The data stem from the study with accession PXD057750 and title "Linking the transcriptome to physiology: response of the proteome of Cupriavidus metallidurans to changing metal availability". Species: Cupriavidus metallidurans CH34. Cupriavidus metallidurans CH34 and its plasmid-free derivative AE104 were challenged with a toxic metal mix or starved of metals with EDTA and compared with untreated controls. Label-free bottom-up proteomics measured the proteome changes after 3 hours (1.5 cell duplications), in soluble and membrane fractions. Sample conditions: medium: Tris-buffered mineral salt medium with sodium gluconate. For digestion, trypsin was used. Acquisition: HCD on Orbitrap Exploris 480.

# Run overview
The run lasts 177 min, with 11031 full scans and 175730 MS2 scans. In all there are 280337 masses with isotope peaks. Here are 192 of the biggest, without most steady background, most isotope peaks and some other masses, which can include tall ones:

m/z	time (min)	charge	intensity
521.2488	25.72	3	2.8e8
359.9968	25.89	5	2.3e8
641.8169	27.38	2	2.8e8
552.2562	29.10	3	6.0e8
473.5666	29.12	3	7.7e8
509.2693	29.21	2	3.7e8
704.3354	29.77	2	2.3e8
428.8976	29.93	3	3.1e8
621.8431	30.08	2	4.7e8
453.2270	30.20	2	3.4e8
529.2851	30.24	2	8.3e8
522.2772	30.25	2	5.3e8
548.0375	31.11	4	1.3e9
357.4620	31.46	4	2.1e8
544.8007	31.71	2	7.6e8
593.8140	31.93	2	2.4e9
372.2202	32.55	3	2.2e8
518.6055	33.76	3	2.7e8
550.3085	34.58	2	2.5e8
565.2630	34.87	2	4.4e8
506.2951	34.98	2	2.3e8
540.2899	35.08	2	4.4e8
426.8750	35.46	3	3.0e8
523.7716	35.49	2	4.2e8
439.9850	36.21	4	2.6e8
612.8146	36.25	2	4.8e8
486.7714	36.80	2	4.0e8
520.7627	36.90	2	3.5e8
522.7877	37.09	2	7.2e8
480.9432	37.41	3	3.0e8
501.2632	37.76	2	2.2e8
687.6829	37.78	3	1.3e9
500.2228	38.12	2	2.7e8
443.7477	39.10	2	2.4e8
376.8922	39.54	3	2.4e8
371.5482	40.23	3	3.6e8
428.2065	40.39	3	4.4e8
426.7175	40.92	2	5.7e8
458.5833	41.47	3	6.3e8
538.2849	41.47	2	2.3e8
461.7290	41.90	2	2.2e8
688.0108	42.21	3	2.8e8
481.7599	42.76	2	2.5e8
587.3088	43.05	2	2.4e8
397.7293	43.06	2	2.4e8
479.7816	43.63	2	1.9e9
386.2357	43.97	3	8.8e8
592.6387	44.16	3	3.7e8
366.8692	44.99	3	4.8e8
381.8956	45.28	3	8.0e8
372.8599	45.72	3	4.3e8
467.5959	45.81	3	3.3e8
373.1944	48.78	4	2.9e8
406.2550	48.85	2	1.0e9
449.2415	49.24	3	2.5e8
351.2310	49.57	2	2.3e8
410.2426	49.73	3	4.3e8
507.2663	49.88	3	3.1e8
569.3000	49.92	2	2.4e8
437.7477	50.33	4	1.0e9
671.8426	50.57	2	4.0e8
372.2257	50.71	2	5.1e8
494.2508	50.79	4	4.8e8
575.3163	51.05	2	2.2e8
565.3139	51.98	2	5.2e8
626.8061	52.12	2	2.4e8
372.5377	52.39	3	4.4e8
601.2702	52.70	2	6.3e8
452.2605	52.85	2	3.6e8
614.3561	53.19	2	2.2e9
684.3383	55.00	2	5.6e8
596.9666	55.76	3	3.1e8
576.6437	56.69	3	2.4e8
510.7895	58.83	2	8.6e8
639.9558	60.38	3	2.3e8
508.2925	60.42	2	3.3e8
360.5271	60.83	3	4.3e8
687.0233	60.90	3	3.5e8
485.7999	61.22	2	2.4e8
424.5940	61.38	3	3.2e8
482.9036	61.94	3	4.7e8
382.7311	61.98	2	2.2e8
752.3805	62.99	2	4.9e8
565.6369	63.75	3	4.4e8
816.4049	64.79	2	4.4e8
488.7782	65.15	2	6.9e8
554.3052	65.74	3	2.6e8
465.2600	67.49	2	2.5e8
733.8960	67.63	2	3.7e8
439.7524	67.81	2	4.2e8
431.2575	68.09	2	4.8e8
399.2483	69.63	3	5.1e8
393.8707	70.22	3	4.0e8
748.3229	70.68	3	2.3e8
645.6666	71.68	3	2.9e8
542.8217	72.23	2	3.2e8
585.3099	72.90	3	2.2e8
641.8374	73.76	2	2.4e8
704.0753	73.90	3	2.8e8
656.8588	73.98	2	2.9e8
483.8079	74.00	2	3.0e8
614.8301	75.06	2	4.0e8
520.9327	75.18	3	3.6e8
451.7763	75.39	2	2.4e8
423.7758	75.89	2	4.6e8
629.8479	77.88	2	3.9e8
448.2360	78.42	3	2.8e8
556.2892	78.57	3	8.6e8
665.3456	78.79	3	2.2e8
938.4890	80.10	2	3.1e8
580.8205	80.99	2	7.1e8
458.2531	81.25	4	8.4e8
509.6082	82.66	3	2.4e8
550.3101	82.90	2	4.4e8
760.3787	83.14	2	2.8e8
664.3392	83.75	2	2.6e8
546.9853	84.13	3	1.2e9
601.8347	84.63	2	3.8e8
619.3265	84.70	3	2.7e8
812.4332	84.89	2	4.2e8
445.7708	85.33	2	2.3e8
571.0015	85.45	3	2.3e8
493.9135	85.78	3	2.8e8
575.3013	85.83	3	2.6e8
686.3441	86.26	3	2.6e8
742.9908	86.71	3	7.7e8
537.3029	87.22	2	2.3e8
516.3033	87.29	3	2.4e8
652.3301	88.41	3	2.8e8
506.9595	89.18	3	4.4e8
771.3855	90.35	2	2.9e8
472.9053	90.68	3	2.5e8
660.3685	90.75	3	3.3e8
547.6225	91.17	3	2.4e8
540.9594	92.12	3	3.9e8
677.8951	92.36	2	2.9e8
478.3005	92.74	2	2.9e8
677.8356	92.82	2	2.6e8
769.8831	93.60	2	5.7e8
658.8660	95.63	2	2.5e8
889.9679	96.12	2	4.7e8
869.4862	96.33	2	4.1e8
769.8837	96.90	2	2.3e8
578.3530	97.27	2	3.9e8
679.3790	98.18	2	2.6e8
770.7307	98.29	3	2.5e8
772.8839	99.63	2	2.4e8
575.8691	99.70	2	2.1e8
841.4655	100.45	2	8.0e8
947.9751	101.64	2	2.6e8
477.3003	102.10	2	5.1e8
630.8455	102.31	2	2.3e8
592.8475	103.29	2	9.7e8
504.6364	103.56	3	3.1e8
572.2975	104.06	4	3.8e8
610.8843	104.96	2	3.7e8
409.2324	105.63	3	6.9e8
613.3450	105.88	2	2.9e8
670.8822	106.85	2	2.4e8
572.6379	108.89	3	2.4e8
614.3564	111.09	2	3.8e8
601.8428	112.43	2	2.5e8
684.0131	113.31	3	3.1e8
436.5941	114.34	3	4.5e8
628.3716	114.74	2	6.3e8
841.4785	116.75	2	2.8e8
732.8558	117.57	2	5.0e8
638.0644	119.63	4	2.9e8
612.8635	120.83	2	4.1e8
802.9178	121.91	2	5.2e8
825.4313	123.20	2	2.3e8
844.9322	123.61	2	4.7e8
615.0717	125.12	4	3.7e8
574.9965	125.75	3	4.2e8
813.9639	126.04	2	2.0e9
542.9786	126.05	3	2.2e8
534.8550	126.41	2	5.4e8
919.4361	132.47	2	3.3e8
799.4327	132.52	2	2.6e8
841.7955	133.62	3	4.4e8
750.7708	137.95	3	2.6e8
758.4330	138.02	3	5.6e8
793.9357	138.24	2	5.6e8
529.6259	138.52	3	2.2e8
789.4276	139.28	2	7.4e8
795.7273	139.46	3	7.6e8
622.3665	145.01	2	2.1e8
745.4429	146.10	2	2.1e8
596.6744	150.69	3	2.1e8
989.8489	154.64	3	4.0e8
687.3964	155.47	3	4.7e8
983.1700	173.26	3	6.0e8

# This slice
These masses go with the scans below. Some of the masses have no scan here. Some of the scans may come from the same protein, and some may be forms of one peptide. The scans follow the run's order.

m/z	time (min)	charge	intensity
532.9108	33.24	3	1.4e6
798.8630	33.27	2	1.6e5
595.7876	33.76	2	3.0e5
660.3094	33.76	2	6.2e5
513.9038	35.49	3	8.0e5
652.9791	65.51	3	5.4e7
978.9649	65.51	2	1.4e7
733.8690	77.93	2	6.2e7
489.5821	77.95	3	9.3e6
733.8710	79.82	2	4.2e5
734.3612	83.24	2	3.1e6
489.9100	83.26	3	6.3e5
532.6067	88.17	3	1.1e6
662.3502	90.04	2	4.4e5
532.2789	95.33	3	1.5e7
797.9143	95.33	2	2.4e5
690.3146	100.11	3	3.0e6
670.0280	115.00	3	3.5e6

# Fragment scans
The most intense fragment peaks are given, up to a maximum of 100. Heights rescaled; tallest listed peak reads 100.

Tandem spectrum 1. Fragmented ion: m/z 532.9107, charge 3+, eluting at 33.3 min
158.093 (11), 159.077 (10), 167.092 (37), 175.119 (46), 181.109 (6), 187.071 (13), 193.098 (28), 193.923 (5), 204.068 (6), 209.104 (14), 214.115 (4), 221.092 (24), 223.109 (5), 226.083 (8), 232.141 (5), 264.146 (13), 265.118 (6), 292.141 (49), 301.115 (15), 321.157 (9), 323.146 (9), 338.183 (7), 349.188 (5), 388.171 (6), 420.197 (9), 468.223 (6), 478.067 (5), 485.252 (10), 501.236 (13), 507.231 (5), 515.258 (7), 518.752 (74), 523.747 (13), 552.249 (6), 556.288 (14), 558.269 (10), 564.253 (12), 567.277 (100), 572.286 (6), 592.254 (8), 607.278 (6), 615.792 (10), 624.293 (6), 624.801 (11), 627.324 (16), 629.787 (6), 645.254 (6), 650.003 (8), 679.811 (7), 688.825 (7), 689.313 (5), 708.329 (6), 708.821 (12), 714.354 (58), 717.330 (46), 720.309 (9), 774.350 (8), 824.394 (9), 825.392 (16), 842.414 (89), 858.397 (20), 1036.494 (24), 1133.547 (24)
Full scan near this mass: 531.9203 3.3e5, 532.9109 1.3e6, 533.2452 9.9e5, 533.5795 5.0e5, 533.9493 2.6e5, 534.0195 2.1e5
Proposed sequence: YGENPH[Carbamidomethyl]QSAAFYR - 0.90
Source protein: Bifunctional purine biosynthesis protein PurH (purH, Q1LRB3)
Peak annotations: 158.093: y_1-NH3 | 159.077: internal SA | 175.119: y_1 | 187.071: internal GE | 193.098: a_2 | 221.092: b_2 | 264.146: internal PH[Carbamidomethyl]-CO | 292.141: internal PH[Carbamidomethyl] | 301.115: internal GEN | 321.157: y_2-NH3 | 323.146: internal H[Carbamidomethyl]Q | 338.183: y_2 | 420.197: internal PH[Carbamidomethyl]Q | 468.223: y_3-NH3 | 485.252: y_3 | 507.231: internal PH[Carbamidomethyl]QS | 518.752: y_8++ | 556.288: y_4 | 558.269: y_9-H2O++ | 567.277: y_9++ | 624.293: y_10++ | 627.324: y_5 | 679.811: y_11-H2O++ | 688.825: y_11++ | 708.329: y_12-H2O++ | 708.821: y_12-NH3++ | 714.354: y_6 | 717.330: y_12++ | 825.392: y_7-NH3 | 842.414: y_7 | 1036.494: y_8 | 1133.547: y_9

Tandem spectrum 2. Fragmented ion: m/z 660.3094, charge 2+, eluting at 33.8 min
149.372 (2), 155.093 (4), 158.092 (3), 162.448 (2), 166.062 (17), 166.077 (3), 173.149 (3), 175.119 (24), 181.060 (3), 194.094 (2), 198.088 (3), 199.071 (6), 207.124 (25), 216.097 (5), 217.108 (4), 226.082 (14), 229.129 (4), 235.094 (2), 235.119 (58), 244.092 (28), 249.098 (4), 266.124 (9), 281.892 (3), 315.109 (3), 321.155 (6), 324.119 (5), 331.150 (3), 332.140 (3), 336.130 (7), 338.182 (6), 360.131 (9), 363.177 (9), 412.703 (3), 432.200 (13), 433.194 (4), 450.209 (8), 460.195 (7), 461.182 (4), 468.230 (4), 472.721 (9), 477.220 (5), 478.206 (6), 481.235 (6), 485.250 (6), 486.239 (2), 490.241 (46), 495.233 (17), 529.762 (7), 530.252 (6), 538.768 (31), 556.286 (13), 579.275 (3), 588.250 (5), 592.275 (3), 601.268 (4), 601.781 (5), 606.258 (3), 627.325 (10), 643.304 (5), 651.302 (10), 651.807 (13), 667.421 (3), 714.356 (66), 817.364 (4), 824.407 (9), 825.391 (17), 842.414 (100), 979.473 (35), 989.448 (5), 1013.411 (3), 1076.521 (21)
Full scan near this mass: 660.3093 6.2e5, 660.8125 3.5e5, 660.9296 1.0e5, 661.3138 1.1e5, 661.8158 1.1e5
Relative to scan 1, the neutral mass is about 277.11 Da lighter. Shared peaks include scan 1's y_1, y_2, y_3, y_4, y_5, y_6 and y_7.
Proposed sequence: ENPHQSAAFYR - 0.99
Source protein: Bifunctional purine biosynthesis protein PurH (purH, Q1LRB3)
Peak annotations: 158.092: y_1-NH3 | 175.119: y_1 | 207.124: internal PH-CO | 216.097: a_2 | 226.082: b_2-H2O | 235.119: internal PH | 244.092: b_2 | 266.124: internal HQ | 321.155: y_2-NH3 | 324.119: b_3-NH3 | 338.182: y_2 | 363.177: internal PHQ | 412.703: y_7-H2O++ | 450.209: a_4 | 460.195: b_4-H2O | 461.182: b_4-NH3 | 477.220: internal NPHQ | 478.206: b_4 | 481.235: y_8-H2O++ | 485.250: y_3 | 490.241: y_8++ | 529.762: y_9-H2O++ | 530.252: y_9-NH3++ | 538.768: y_9++ | 556.286: y_4 | 588.250: b_5-H2O | 606.258: b_5 | 627.325: y_5 | 651.302: precursor-H2O++ | 651.807: precursor-H2O++ 13C | 714.356: y_6 | 817.364: b_8-H2O | 824.407: y_7-H2O | 825.391: y_7-NH3 | 842.414: y_7 | 979.473: y_8 | 1076.521: y_9

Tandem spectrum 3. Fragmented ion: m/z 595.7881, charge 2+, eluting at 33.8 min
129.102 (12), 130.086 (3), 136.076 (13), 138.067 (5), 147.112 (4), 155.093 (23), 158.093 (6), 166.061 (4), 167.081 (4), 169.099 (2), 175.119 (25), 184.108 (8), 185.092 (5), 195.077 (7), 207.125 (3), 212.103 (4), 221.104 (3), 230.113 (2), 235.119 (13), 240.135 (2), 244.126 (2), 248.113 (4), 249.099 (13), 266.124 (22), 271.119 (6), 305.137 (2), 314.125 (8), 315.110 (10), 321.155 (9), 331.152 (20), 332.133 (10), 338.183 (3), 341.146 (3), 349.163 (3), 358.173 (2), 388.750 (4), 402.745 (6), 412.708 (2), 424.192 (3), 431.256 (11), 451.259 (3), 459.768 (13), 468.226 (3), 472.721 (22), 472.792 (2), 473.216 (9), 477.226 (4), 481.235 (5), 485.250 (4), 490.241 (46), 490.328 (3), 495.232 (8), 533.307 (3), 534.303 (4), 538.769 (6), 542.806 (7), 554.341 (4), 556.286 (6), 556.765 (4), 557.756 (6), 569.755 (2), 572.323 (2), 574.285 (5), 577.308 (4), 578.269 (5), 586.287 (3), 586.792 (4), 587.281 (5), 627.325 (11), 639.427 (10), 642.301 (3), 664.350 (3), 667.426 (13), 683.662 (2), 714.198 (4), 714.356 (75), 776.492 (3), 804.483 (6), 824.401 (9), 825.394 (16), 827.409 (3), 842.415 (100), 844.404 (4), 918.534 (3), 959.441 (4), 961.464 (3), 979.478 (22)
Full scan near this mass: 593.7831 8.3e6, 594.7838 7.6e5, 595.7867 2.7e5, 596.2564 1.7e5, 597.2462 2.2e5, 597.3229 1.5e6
Against scan 2, this peptide measures about 129.04 Da lighter. The two peak together, so the shorter may have broken off the longer in the ion source. Recurring here: that scan's y_3, y_4, y_5, y_6, y_7, y_8, y_8++ and y_9++. Shifted by that mass: scan 2's b_4 to 349.163 (b_3 here), b_5 to 477.226 (b_4 here).
Proposed sequence: NPHQSAAFYR - 0.99
Source protein: Bifunctional purine biosynthesis protein PurH (purH, Q1LRB3)
Peak annotations: 136.076: immonium Y | 158.093: y_1-NH3 | 175.119: y_1 | 184.108: a_2 | 195.077: b_2-NH3 | 207.125: internal PH-CO | 212.103: b_2 | 230.113: internal SAA | 235.119: internal PH | 266.124: internal HQ | 321.155: y_2-NH3 | 331.152: b_3-H2O | 332.133: b_3-NH3 | 338.183: y_2 | 349.163: b_3 | 358.173: internal QSAA | 412.708: y_7-H2O++ | 424.192: internal HQSA | 468.226: y_3-NH3 | 477.226: b_4 | 481.235: y_8-H2O++ | 485.250: y_3 | 490.241: y_8++ | 538.769: y_9++ | 556.286: y_4 | 587.281: precursor-NH3++ | 627.325: y_5 | 714.356: y_6 | 824.401: y_7-H2O | 825.394: y_7-NH3 | 842.415: y_7 | 961.464: y_8-H2O | 979.478: y_8

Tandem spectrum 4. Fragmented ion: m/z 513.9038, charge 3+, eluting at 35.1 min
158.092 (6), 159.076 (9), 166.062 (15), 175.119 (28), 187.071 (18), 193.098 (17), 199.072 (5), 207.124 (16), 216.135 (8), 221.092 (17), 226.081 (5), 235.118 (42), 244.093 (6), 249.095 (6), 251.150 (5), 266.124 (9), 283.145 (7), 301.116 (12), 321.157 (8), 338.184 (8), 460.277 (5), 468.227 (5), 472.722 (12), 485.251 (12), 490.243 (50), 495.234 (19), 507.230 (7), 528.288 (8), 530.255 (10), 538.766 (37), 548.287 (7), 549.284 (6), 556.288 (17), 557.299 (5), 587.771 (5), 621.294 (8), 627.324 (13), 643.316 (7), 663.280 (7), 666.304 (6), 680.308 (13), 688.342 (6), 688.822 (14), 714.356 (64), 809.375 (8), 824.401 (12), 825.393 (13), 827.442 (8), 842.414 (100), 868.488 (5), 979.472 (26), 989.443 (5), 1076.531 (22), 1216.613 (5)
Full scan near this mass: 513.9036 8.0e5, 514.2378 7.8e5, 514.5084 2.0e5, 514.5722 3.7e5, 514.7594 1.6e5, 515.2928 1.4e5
Against scan 1, the neutral mass is about 57.02 Da lighter. Recurring here: scan 1's b_2, y_1, y_2, y_3, y_4, y_5, y_6 and y_7. Moved by the same mass, divided by the ion's charge: that scan's y_8 to 979.472, y_8++ to 490.243, y_9 to 1076.531, y_9++ to 538.766, y_12++ to 688.822.
Proposed sequence: YGENPHQSAAFYR - 0.99
Source protein: Bifunctional purine biosynthesis protein PurH (purH, Q1LRB3)
Peak annotations: 158.092: y_1-NH3 | 159.076: internal SA | 175.119: y_1 | 187.071: internal GE | 193.098: a_2 | 207.124: internal PH-CO | 221.092: b_2 | 226.081: internal EN-H2O | 235.118: internal PH | 244.093: internal EN | 266.124: internal HQ | 301.116: internal GEN | 321.157: y_2-NH3 | 338.184: y_2 | 468.227: y_3-NH3 | 485.251: y_3 | 490.243: y_8++ | 530.255: y_9-NH3++ | 538.766: y_9++ | 556.288: y_4 | 627.324: y_5 | 680.308: y_12-NH3++ | 688.822: y_12++ | 714.356: y_6 | 824.401: y_7-H2O | 825.393: y_7-NH3 | 842.414: y_7 | 979.472: y_8 | 1076.531: y_9

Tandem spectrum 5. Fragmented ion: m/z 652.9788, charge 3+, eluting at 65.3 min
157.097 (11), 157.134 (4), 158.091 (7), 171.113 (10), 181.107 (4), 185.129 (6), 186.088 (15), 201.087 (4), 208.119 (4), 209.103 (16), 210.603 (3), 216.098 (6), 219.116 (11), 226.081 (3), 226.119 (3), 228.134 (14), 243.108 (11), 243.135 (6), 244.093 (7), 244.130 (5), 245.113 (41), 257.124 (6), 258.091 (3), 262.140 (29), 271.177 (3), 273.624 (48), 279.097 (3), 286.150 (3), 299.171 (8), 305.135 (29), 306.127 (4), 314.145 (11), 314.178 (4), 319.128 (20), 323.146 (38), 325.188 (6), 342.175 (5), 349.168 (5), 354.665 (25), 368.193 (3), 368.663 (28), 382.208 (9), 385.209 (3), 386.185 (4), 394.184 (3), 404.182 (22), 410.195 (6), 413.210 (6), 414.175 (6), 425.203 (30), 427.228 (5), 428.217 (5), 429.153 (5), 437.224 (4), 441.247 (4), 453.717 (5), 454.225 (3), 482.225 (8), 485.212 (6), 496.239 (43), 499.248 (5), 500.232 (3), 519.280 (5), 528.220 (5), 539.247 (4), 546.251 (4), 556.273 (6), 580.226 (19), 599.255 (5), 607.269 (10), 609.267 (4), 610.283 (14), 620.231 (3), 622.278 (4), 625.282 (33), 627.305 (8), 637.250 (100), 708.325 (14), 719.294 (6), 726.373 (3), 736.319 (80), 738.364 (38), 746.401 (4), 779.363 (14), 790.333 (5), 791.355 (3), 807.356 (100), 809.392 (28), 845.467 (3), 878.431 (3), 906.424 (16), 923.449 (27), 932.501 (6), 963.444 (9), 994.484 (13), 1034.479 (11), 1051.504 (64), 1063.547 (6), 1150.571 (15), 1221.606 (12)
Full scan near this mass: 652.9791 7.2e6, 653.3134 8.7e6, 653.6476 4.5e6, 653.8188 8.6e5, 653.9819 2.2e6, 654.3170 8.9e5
Proposed sequence: HANPC[Carbamidomethyl]GVAVGANALEAYDK - 0.99
Source protein: Bifunctional purine biosynthesis protein PurH (purH, Q1LRB3)
Peak annotations: 157.097: internal GV | 157.134: internal AL-CO | 158.091: internal AN-CO | 171.113: internal VA | 181.107: a_2 | 185.129: internal AL | 186.088: internal AN | 201.087: internal EA | 209.103: b_2 | 210.603: b_4++ | 228.134: internal GVA | 243.108: internal GAN | 243.135: internal LE | 244.130: y_2-H2O | 245.113: y_2-NH3 | 257.124: internal ANA | 258.091: internal PC[Carbamidomethyl] | 262.140: y_2 | 279.097: internal YD | 299.171: internal NAL | 305.135: b_3-H2O | 314.145: internal GANA | 319.128: b_6++ | 323.146: b_3 | 342.175: internal VGAN | 368.663: b_7++ | 385.209: internal ALEA | 404.182: b_8++ | 425.203: y_3 | 429.153: internal NPC[Carbamidomethyl]G | 453.717: b_9++ | 482.225: b_10++ | 496.239: y_4 | 580.226: b_5 | 607.269: y_5-H2O | 610.283: b_13++ | 625.282: y_5 | 637.250: b_6 | 708.325: a_7 | 719.294: b_7-NH3 | 736.319: b_7 | 738.364: y_6 | 779.363: a_8 | 790.333: b_8-NH3 | 807.356: b_8 | 878.431: a_9 | 906.424: b_9 | 923.449: y_8 | 963.444: b_10 | 994.484: y_9 | 1034.479: b_11 | 1051.504: y_10 | 1150.571: y_11 | 1221.606: y_12
Probable co-eluting peptide: NEMSVNIGISDK [z=2] - 244.093: b_2 | 519.280: y_5 | 746.401: y_7 | 845.467: y_8 | 932.501: y_9 | 1063.547: y_10

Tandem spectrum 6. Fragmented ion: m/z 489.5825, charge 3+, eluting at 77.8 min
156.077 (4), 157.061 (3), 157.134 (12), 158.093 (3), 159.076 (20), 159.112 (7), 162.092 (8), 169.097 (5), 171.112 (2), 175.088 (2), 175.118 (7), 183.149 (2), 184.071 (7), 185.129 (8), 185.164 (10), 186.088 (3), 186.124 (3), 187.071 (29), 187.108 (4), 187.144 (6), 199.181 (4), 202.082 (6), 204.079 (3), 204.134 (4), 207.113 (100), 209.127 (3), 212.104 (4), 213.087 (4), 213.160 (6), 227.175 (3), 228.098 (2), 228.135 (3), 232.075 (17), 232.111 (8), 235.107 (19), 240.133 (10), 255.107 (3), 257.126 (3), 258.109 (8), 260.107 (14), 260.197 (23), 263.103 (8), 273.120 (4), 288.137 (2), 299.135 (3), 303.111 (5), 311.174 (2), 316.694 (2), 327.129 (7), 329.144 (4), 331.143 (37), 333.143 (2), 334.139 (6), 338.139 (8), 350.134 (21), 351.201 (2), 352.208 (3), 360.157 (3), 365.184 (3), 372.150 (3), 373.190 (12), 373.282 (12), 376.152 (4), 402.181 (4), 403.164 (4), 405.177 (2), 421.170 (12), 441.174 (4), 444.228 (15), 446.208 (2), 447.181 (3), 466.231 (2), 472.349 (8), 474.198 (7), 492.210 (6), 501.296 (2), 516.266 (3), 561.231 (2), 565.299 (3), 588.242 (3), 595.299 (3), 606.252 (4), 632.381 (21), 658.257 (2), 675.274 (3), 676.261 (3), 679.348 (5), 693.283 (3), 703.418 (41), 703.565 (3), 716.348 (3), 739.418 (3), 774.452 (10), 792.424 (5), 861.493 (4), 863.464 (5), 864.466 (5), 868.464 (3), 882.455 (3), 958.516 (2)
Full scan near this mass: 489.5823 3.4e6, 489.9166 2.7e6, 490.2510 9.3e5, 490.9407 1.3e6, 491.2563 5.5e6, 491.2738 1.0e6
Proposed sequence: SFDAANSAAC[Carbamidomethyl]VIIK - 0.99
Source protein: Bifunctional purine biosynthesis protein PurH (purH, Q1LRB3)
Peak annotations: 158.093: internal AN-CO | 159.076: internal SA | 184.071: internal NS-H2O | 185.164: internal VI-CO | 186.088: internal AN | 187.071: internal DA | 187.144: y_3++ | 199.181: internal II-CO | 202.082: internal NS | 204.079: internal AC[Carbamidomethyl]-CO | 207.113: a_2 | 213.160: internal VI | 227.175: internal II | 232.075: internal AC[Carbamidomethyl] | 232.111: internal C[Carbamidomethyl]V-CO | 235.107: b_2 | 255.107: internal ANS-H2O | 257.126: internal AAN | 258.109: internal DAA | 260.107: internal C[Carbamidomethyl]V | 260.197: y_2 | 263.103: internal FD | 273.120: internal ANS | 303.111: internal AAC[Carbamidomethyl] | 316.694: y_5++ | 331.143: internal AC[Carbamidomethyl]V | 334.139: internal FDA | 350.134: b_3 | 352.208: y_6++ | 372.150: internal DAAN | 373.190: internal C[Carbamidomethyl]VI | 373.282: y_3 | 402.181: internal AAC[Carbamidomethyl]V | 403.164: b_4-H2O | 405.177: internal FDAA | 421.170: b_4 | 444.228: internal AC[Carbamidomethyl]VI | 472.349: y_4 | 474.198: b_5-H2O | 492.210: b_5 | 588.242: b_6-H2O | 606.252: b_6 | 632.381: y_5 | 675.274: b_7-H2O | 676.261: b_7-NH3 | 693.283: b_7 | 703.418: y_6 | 774.452: y_7 | 861.493: y_8
Probable co-eluting peptide: IALNVDFGK [z=2] - 185.129: b_2 | 204.134: y_2 | 351.201: y_3 | 466.231: y_4 | 565.299: y_5 | 792.424: y_7 | 863.464: y_8

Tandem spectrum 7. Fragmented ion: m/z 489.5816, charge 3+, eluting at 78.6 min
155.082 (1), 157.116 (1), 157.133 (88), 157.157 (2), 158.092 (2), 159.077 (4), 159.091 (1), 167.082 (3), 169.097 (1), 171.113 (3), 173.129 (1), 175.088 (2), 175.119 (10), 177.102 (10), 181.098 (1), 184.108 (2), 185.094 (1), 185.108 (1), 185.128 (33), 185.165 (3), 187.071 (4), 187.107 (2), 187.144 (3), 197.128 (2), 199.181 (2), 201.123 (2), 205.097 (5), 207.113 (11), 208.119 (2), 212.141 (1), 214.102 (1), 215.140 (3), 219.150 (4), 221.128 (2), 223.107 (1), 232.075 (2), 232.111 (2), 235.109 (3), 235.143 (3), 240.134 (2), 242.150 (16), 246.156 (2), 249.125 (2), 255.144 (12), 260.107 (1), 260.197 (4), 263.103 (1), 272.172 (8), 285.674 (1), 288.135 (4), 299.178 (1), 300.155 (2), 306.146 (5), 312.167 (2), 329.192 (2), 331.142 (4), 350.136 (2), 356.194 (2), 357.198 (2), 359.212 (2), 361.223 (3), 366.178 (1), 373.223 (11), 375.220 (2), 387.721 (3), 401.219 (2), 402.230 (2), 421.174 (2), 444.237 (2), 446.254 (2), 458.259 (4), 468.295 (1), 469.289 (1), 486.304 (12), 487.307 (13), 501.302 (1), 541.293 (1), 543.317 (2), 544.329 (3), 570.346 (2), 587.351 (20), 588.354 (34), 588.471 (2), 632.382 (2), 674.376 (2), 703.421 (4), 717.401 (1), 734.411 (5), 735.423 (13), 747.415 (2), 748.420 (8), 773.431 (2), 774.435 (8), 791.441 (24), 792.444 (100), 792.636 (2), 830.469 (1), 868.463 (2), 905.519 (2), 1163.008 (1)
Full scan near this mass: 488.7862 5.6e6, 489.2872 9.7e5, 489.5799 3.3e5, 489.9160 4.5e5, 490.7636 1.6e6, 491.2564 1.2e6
The same precursor as scan 6. Recurring here: that scan's b_2, b_3, b_4, y_2, y_3++, y_5 and y_6.
Proposed sequence: SFDAANSAAC[Carbamidomethyl]VIIK - 0.90
Source protein: Bifunctional purine biosynthesis protein PurH (purH, Q1LRB3)
Peak annotations: 187.144: y_3++ | 207.113: a_2 | 208.119: a_2 13C | 235.109: b_2 | 260.197: y_2 | 350.136: b_3 | 421.174: b_4 | 632.382: y_5 | 703.421: y_6
Probable co-eluting peptide: ALGFTLTPR [z=2] - 175.119: y_1 | 185.128: b_2 | 242.150: b_3 | 272.172: y_2 | 373.223: y_3 | 486.304: y_4 | 587.351: y_5 | 791.441: y_7

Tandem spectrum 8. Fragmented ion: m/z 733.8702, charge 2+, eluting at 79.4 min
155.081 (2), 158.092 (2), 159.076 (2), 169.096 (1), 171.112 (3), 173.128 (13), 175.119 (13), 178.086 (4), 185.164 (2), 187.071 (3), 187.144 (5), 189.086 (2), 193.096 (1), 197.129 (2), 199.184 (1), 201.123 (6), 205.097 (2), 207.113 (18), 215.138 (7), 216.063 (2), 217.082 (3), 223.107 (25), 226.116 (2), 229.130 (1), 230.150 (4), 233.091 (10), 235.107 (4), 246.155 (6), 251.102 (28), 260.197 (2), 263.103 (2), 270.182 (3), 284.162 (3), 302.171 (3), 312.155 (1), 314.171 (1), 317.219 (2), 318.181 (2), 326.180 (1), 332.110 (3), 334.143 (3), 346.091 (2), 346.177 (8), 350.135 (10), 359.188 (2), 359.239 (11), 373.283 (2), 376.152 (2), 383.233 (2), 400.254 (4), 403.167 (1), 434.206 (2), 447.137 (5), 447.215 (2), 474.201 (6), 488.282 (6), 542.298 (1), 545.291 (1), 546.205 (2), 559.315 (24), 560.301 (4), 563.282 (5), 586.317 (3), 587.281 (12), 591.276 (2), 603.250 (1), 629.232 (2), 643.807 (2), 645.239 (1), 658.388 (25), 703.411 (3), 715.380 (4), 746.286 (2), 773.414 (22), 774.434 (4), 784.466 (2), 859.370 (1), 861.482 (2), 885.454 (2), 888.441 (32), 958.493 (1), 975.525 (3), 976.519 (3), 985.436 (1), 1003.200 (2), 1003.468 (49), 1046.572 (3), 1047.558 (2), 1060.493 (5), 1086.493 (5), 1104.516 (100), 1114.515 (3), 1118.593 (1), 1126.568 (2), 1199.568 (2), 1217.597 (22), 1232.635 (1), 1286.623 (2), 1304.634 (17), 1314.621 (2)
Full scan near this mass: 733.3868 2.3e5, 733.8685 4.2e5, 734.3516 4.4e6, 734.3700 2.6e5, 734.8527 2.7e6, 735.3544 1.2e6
Same neutral mass as scan 6, at another charge, but 2 min later. The peaks in common include scan 6's b_2, b_3, y_2, y_3, y_6 and y_8.
Proposed sequence: SFDAANSAAC[Carbamidomethyl]VIIK - 0.90
Source protein: Bifunctional purine biosynthesis protein PurH (purH, Q1LRB3)
Peak annotations: 207.113: a_2 | 235.107: b_2 | 260.197: y_2 | 350.135: b_3 | 373.283: y_3 | 403.167: b_4-H2O | 474.201: b_5-H2O | 559.315: y_11++ | 703.411: y_6 | 861.482: y_8 | 958.493: y_9-NH3 | 975.525: y_9 | 1046.572: y_10 | 1232.635: y_12
Probable co-eluting peptide: YSITDDDVAELAR [z=2] - 175.119: y_1 | 246.155: y_2 | 251.102: b_2 | 359.239: y_3 | 488.282: y_4 | 658.388: y_6 | 773.414: y_7 | 888.441: y_8 | 1003.468: y_9 | 1104.516: y_10 | 1217.597: y_11 | 1304.634: y_12

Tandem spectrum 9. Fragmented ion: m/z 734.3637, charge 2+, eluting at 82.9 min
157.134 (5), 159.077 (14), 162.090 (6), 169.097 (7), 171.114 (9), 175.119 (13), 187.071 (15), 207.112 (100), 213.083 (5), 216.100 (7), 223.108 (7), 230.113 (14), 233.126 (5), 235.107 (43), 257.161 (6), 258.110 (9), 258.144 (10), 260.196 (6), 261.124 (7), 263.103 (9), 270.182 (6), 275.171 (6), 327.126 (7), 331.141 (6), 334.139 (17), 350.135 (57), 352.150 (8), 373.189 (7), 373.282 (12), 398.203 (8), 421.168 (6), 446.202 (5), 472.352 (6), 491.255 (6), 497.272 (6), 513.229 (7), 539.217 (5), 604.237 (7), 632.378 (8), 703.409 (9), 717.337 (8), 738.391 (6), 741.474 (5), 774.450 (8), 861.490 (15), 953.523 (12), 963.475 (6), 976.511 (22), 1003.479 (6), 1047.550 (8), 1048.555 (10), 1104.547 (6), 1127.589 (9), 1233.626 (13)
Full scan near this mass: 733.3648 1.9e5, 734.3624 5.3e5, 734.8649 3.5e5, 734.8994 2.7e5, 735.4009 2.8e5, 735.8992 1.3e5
Relative to scan 8, the neutral mass is about 0.99 Da heavier. The peaks in common include scan 8's b_2, b_3, y_2, y_3, y_6 and y_8. Moved by the same mass: that scan's y_9 to 976.511, y_10 to 1047.550, y_12 to 1233.626.
Proposed sequence: SFDAAN[Deamidated]SAAC[Carbamidomethyl]VIIK - 0.99
Source protein: Bifunctional purine biosynthesis protein PurH (purH, Q1LRB3)
Peak annotations: 159.077: internal SA | 187.071: internal DA | 207.112: a_2 | 230.113: internal SAA | 235.107: b_2 | 258.110: internal DAA | 260.196: y_2 | 263.103: internal FD | 331.141: internal AC[Carbamidomethyl]V | 334.139: internal FDA | 350.135: b_3 | 373.189: internal C[Carbamidomethyl]VI | 373.282: y_3 | 421.168: b_4 | 472.352: y_4 | 632.378: y_5 | 703.409: y_6 | 774.450: y_7 | 861.490: y_8 | 976.511: y_9 | 1047.550: y_10 | 1048.555: y_10 13C | 1233.626: y_12

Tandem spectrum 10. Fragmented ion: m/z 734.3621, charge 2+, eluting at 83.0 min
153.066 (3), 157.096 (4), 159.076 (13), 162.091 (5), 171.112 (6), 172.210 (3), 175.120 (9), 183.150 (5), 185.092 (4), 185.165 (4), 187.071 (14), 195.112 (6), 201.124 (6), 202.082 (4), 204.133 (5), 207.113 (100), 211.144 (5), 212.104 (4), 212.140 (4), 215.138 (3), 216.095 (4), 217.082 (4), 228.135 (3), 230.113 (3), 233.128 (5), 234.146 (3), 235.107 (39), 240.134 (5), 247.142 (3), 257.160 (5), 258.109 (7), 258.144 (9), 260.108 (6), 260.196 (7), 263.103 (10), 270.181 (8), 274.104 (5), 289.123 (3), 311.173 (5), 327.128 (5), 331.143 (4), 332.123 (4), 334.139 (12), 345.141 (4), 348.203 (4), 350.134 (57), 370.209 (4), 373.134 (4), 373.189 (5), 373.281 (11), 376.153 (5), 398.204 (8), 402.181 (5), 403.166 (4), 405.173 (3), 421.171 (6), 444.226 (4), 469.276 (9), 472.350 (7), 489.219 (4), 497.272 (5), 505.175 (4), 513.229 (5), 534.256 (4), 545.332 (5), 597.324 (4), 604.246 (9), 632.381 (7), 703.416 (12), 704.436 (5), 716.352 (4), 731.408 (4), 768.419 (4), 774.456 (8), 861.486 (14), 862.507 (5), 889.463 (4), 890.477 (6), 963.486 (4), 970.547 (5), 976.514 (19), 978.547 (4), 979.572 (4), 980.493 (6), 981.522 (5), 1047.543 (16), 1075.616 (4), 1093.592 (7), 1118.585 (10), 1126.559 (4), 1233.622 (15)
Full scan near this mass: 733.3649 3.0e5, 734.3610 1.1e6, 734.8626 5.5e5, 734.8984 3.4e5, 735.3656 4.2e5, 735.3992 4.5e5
The same precursor as scan 9 and at about the same time. Recurring here: scan 9's y_4, y_5, y_6, y_7, y_8, y_9, y_10 and y_12.
Proposed sequence: SFDAAN[Deamidated]SAAC[Carbamidomethyl]VIIK - 0.99
Source protein: Bifunctional purine biosynthesis protein PurH (purH, Q1LRB3)
Peak annotations: 159.076: internal SA | 187.071: internal DA | 207.113: a_2 | 212.104: internal SAA-H2O | 230.113: internal SAA | 235.107: b_2 | 258.109: internal DAA | 260.108: internal C[Carbamidomethyl]V | 260.196: y_2 | 263.103: internal FD | 274.104: internal AN[Deamidated]S | 331.143: internal AC[Carbamidomethyl]V | 332.123: b_3-H2O | 334.139: internal FDA | 345.141: internal AAN[Deamidated]S | 350.134: b_3 | 373.134: internal DAAN[Deamidated] | 373.189: internal C[Carbamidomethyl]VI | 373.281: y_3 | 402.181: internal AAC[Carbamidomethyl]V | 403.166: b_4-H2O | 421.171: b_4 | 444.226: internal AC[Carbamidomethyl]VI | 472.350: y_4 | 632.381: y_5 | 703.416: y_6 | 774.456: y_7 | 861.486: y_8 | 976.514: y_9 | 1047.543: y_10 | 1118.585: y_11 | 1233.622: y_12

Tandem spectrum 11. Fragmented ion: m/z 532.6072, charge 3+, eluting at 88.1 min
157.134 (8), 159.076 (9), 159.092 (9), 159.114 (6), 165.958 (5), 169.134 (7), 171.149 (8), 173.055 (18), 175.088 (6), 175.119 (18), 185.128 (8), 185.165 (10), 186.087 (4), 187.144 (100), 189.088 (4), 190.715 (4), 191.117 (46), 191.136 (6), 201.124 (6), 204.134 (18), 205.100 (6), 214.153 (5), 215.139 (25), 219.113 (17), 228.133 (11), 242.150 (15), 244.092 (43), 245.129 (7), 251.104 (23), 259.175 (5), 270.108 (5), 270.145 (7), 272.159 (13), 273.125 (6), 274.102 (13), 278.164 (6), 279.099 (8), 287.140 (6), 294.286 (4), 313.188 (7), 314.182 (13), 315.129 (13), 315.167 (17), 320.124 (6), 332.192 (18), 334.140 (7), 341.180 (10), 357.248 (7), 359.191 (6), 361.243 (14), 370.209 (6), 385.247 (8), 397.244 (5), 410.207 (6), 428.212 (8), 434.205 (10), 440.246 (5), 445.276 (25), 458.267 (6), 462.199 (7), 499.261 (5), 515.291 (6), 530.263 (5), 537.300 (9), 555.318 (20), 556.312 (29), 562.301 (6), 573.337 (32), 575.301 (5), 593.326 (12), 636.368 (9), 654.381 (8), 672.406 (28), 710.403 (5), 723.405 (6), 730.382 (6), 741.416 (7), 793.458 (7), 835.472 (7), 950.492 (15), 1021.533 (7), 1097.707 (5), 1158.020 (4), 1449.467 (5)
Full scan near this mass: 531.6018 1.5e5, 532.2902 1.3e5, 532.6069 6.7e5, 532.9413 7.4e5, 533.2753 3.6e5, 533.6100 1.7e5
Proposed sequence: AFDGALAN[Deamidated]YVQLQGK - 0.90
Source protein: Bifunctional purine biosynthesis protein PurH (purH, Q1LRB3)
Peak annotations: 191.117: a_2 | 204.134: y_2 | 219.113: b_2 | 242.150: internal GAL | 244.092: internal DGA | 313.188: internal GALA | 314.182: y_3-H2O | 315.167: y_3-NH3 | 320.124: internal FDG | 332.192: y_3 | 334.140: b_3 | 370.209: internal QLQ | 434.205: a_5 | 445.276: y_4 | 462.199: b_5 | 556.312: y_5-NH3 | 573.337: y_5 | 672.406: y_6 | 835.472: y_7 | 950.492: y_8 | 1021.533: y_9

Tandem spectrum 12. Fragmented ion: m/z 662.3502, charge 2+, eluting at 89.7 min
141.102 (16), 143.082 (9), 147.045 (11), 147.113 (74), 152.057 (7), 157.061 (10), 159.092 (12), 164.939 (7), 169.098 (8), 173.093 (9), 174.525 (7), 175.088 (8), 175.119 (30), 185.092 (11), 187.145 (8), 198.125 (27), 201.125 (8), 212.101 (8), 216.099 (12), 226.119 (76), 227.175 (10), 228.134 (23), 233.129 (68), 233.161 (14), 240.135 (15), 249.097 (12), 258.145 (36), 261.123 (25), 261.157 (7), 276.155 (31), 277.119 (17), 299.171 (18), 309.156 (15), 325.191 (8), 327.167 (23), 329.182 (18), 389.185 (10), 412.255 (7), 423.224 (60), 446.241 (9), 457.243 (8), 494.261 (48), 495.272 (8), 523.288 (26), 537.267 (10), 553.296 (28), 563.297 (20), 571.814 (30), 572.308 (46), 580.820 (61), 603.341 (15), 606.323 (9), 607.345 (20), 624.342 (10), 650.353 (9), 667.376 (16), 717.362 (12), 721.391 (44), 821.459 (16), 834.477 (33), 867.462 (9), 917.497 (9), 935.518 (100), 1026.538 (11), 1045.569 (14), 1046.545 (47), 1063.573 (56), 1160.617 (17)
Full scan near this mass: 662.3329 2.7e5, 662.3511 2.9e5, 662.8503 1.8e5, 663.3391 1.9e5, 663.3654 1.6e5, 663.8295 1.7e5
Proposed sequence: YPQTLNLAFEK - 0.99
Source protein: Bifunctional purine biosynthesis protein PurH (purH, Q1LRB3)
Peak annotations: 147.113: y_1 | 198.125: internal PQ-CO | 226.119: internal PQ | 228.134: internal LN | 233.129: a_2 | 258.145: y_2-H2O | 261.123: b_2 | 276.155: y_2 | 277.119: internal FE | 299.171: internal NLA | 309.156: internal PQT-H2O | 327.167: internal PQT | 329.182: internal TLN | 389.185: b_3 | 412.255: internal LNLA | 423.224: y_3 | 446.241: internal NLAF | 457.243: internal QTLN | 494.261: y_4 | 523.288: y_9-H2O++ | 571.814: y_10-H2O++ | 572.308: y_10-NH3++ | 580.820: y_10++ | 607.345: y_5 | 667.376: internal PQTLNL | 717.362: b_6 | 721.391: y_6 | 834.477: y_7 | 935.518: y_8 | 1045.569: y_9-H2O | 1046.545: y_9-NH3 | 1063.573: y_9

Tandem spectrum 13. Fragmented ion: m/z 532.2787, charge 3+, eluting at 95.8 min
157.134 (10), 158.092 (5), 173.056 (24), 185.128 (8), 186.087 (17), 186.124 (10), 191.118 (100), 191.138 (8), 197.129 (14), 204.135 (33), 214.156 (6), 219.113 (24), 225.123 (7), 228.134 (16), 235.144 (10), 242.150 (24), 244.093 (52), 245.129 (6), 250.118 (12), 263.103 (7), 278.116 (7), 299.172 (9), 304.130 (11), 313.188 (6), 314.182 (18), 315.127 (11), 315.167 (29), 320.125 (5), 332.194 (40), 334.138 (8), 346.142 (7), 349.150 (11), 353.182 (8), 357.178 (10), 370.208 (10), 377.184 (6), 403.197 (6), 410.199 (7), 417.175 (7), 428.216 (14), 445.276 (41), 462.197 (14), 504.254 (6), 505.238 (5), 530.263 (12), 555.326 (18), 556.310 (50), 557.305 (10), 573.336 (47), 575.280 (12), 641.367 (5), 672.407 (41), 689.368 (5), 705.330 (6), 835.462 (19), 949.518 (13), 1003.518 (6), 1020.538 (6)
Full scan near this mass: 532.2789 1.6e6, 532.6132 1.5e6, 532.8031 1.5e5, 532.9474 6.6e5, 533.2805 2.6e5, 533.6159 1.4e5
Relative to scan 11, this peptide measures about 0.99 Da lighter. Recurring here: scan 11's b_3, b_5, y_2, y_3, y_4, y_5, y_6 and y_7. Shifted by that mass: scan 11's y_8 to 949.518, y_9 to 1020.538.
Proposed sequence: AFDGALANYVQLQGK - 0.99
Source protein: Bifunctional purine biosynthesis protein PurH (purH, Q1LRB3)
Peak annotations: 157.134: internal AL-CO | 158.092: internal AN-CO | 173.056: internal DG | 185.128: internal AL | 186.087: internal AN | 186.124: y_2-H2O | 191.118: a_2 | 204.135: y_2 | 214.156: internal QL-CO | 219.113: b_2 | 228.134: internal VQ | 242.150: internal QL | 244.093: internal DGA | 250.118: internal NY-CO | 263.103: internal FD | 278.116: internal NY | 299.172: internal LAN | 313.188: internal GALA | 314.182: y_3-H2O | 315.167: y_3-NH3 | 320.125: internal FDG | 332.194: y_3 | 334.138: b_3 | 349.150: internal ANY | 357.178: internal DGAL | 370.208: internal QLQ | 377.184: internal NYV | 445.276: y_4 | 462.197: b_5 | 505.238: internal NYVQ | 556.310: y_5-NH3 | 573.336: y_5 | 575.280: b_6 | 672.407: y_6 | 835.462: y_7 | 949.518: y_8 | 1003.518: y_9-NH3 | 1020.538: y_9

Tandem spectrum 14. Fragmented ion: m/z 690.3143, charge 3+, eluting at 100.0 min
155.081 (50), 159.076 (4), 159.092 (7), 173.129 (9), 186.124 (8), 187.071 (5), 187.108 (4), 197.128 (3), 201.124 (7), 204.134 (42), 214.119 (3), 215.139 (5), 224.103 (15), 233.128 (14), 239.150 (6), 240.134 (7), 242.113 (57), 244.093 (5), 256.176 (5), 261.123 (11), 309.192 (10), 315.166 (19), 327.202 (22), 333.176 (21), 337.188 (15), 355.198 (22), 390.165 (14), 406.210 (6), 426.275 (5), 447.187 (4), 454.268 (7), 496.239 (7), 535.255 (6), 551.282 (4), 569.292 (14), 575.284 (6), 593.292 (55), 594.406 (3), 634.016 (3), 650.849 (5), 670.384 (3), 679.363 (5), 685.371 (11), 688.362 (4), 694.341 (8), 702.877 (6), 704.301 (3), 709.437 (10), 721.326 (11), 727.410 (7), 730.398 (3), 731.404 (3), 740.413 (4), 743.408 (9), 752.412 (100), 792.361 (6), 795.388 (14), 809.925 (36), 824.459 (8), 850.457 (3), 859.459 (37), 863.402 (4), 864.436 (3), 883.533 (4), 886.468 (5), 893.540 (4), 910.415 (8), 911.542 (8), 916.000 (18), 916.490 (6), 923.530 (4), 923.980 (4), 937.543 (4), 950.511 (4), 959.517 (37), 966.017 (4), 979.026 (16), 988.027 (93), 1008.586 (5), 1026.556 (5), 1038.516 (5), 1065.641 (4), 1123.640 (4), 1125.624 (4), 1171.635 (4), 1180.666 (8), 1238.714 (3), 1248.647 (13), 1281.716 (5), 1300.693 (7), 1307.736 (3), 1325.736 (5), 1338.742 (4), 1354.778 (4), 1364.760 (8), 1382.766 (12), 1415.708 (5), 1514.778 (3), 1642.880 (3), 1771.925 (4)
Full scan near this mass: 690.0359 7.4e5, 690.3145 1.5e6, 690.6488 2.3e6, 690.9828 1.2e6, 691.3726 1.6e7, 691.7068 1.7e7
Proposed sequence: ELSYNNIADADAAWEC[Carbamidomethyl]VK - 0.90
Source protein: Bifunctional purine biosynthesis protein PurH (purH, Q1LRB3)
Peak annotations: 159.092: immonium W | 215.139: a_2 | 406.210: y_3 | 535.255: y_4 | 704.301: b_6-NH3 | 721.326: b_6 | 792.361: y_6 | 863.402: y_7

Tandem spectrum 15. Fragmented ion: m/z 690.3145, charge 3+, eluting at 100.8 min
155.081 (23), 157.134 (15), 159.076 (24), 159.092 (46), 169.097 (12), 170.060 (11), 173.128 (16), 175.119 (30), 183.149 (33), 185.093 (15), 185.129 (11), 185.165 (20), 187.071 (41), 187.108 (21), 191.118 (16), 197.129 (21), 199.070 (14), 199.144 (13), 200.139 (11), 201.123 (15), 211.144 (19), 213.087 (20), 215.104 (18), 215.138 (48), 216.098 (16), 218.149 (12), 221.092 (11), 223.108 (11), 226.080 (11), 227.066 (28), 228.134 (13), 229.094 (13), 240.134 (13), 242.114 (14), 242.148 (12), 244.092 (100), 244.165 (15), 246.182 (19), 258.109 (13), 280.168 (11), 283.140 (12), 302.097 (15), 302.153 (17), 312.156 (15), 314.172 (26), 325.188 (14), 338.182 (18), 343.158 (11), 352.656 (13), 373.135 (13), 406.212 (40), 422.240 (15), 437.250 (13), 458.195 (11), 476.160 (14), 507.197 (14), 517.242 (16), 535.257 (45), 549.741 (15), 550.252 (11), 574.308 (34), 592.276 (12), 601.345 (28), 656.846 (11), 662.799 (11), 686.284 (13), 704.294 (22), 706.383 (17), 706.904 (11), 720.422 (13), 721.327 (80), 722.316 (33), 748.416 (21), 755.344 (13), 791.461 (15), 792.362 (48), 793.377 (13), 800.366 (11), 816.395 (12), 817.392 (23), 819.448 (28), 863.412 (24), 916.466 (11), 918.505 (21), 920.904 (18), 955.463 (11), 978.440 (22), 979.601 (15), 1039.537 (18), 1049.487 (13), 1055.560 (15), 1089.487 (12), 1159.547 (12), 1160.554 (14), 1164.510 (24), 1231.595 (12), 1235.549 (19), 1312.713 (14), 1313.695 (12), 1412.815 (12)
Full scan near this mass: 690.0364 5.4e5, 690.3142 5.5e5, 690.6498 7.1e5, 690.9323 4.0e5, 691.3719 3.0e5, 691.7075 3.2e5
Same precursor as scan 14. The peaks in common include that scan's b_6, y_3, y_4, y_6 and y_7.
Proposed sequence: ELSYNNIADADAAWEC[Carbamidomethyl]VK - 0.99
Source protein: Bifunctional purine biosynthesis protein PurH (purH, Q1LRB3)
Peak annotations: 159.092: immonium W | 215.138: a_2 | 246.182: y_2 | 258.109: internal ADA | 312.156: b_3-H2O | 352.656: y_5-NH3++ | 373.135: internal ADAD | 406.212: y_3 | 476.160: internal WEC[Carbamidomethyl] | 517.242: y_4-H2O | 535.257: y_4 | 704.294: b_6-NH3 | 721.327: b_6 | 792.362: y_6 | 816.395: b_7-H2O | 817.392: b_7-NH3 | 863.412: y_7 | 978.440: y_8 | 1049.487: y_9 | 1164.510: y_10 | 1235.549: y_11

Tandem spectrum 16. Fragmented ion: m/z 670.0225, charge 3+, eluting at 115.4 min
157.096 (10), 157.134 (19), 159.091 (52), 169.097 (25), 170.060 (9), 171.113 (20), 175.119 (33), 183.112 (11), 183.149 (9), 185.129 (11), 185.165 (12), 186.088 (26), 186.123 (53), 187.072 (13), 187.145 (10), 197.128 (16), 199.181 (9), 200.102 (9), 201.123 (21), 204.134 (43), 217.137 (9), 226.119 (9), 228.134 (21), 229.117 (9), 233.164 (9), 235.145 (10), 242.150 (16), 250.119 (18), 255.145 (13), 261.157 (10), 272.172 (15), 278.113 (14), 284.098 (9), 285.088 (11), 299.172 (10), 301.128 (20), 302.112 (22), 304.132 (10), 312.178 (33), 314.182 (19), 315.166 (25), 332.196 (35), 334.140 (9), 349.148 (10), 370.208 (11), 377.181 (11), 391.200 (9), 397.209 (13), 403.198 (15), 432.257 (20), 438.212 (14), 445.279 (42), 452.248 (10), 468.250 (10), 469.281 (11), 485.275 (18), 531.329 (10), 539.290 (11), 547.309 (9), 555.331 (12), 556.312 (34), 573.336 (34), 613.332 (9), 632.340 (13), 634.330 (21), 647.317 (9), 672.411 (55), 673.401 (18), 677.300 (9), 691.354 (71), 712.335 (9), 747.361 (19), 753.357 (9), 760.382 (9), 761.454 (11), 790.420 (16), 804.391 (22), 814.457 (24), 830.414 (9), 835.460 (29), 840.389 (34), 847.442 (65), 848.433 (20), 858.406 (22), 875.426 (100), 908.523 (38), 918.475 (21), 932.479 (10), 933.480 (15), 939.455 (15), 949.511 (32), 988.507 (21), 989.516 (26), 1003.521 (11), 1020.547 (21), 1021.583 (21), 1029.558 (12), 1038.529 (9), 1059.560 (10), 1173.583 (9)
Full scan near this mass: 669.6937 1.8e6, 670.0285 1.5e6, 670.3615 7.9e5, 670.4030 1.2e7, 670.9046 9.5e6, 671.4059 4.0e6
Relative to scan 13, the neutral mass is about 413.23 Da heavier. Recurring here: scan 13's y_2, y_3, y_4, y_5, y_6, y_7, y_8 and y_9. Moved by the same mass: that scan's b_2 to 632.340 (b_5 here), b_3 to 747.361 (b_6 here), b_5 to 875.426 (b_8 here), b_6 to 988.507 (b_9 here).
Proposed sequence: DLK[Carbamidomethyl]AFDGALANYVQLQGK - 0.70
Source protein: Bifunctional purine biosynthesis protein PurH (purH, Q1LRB3), if the peptide is right
Peak annotations: 186.123: y_2-H2O | 201.123: a_2 | 204.134: y_2 | 229.117: b_2 | 242.150: internal GAL | 299.172: internal LAN | 314.182: y_3-H2O | 315.166: y_3-NH3 | 332.196: y_3 | 334.140: internal AFD | 349.148: internal ANY | 370.208: internal QLQ | 377.181: internal NYV | 391.200: internal YVQ | 397.209: b_3-NH3 | 438.212: b_8++ | 445.279: y_4 | 468.250: b_4-NH3 | 485.275: b_4 | 556.312: y_5-NH3 | 573.336: y_5 | 632.340: b_5 | 672.411: y_6 | 747.361: b_6 | 804.391: b_7 | 830.414: b_15-NH3++ | 835.460: y_7 | 858.406: b_8-NH3 | 875.426: b_8 | 932.479: y_8-NH3 | 949.511: y_8 | 988.507: b_9 | 989.516: b_9 13C | 1003.521: y_9-NH3 | 1020.547: y_9 | 1059.560: b_10 | 1173.583: b_11

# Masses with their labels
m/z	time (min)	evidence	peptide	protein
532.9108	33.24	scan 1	YGENPH[Carbamidomethyl]QSAAFYR	purH
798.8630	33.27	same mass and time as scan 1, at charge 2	YGENPH[Carbamidomethyl]QSAAFYR	purH
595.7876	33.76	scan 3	NPHQSAAFYR	purH
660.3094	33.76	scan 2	ENPHQSAAFYR	purH
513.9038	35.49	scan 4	YGENPHQSAAFYR	purH
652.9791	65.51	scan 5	HANPC[Carbamidomethyl]GVAVGANALEAYDK	purH
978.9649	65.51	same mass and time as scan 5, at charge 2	HANPC[Carbamidomethyl]GVAVGANALEAYDK	purH
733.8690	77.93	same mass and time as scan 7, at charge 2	SFDAANSAAC[Carbamidomethyl]VIIK	purH
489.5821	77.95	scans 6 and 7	SFDAANSAAC[Carbamidomethyl]VIIK	purH
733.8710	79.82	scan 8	SFDAANSAAC[Carbamidomethyl]VIIK	purH
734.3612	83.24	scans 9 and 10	SFDAAN[Deamidated]SAAC[Carbamidomethyl]VIIK	purH
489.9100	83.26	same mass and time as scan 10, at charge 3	SFDAAN[Deamidated]SAAC[Carbamidomethyl]VIIK	purH
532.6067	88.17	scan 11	AFDGALAN[Deamidated]YVQLQGK	purH
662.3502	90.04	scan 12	YPQTLNLAFEK	purH
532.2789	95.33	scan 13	AFDGALANYVQLQGK	purH
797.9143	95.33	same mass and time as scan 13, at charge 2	AFDGALANYVQLQGK	purH
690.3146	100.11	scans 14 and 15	ELSYNNIADADAAWEC[Carbamidomethyl]VK	purH
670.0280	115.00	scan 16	DLK[Carbamidomethyl]AFDGALANYVQLQGK (uncertain)	purH, if the peptide is right

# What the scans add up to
- Scans 1, 2, 3, 4, 5, 6, 7, 8, 9, 10, 11, 12, 13, 14 and 15: 8 peptides of Bifunctional purine biosynthesis protein PurH (purH, Q1LRB3). These scans cover residues 206-216, 222-234 and 238-303 of its 524 residues. Scan 16 may belong here too.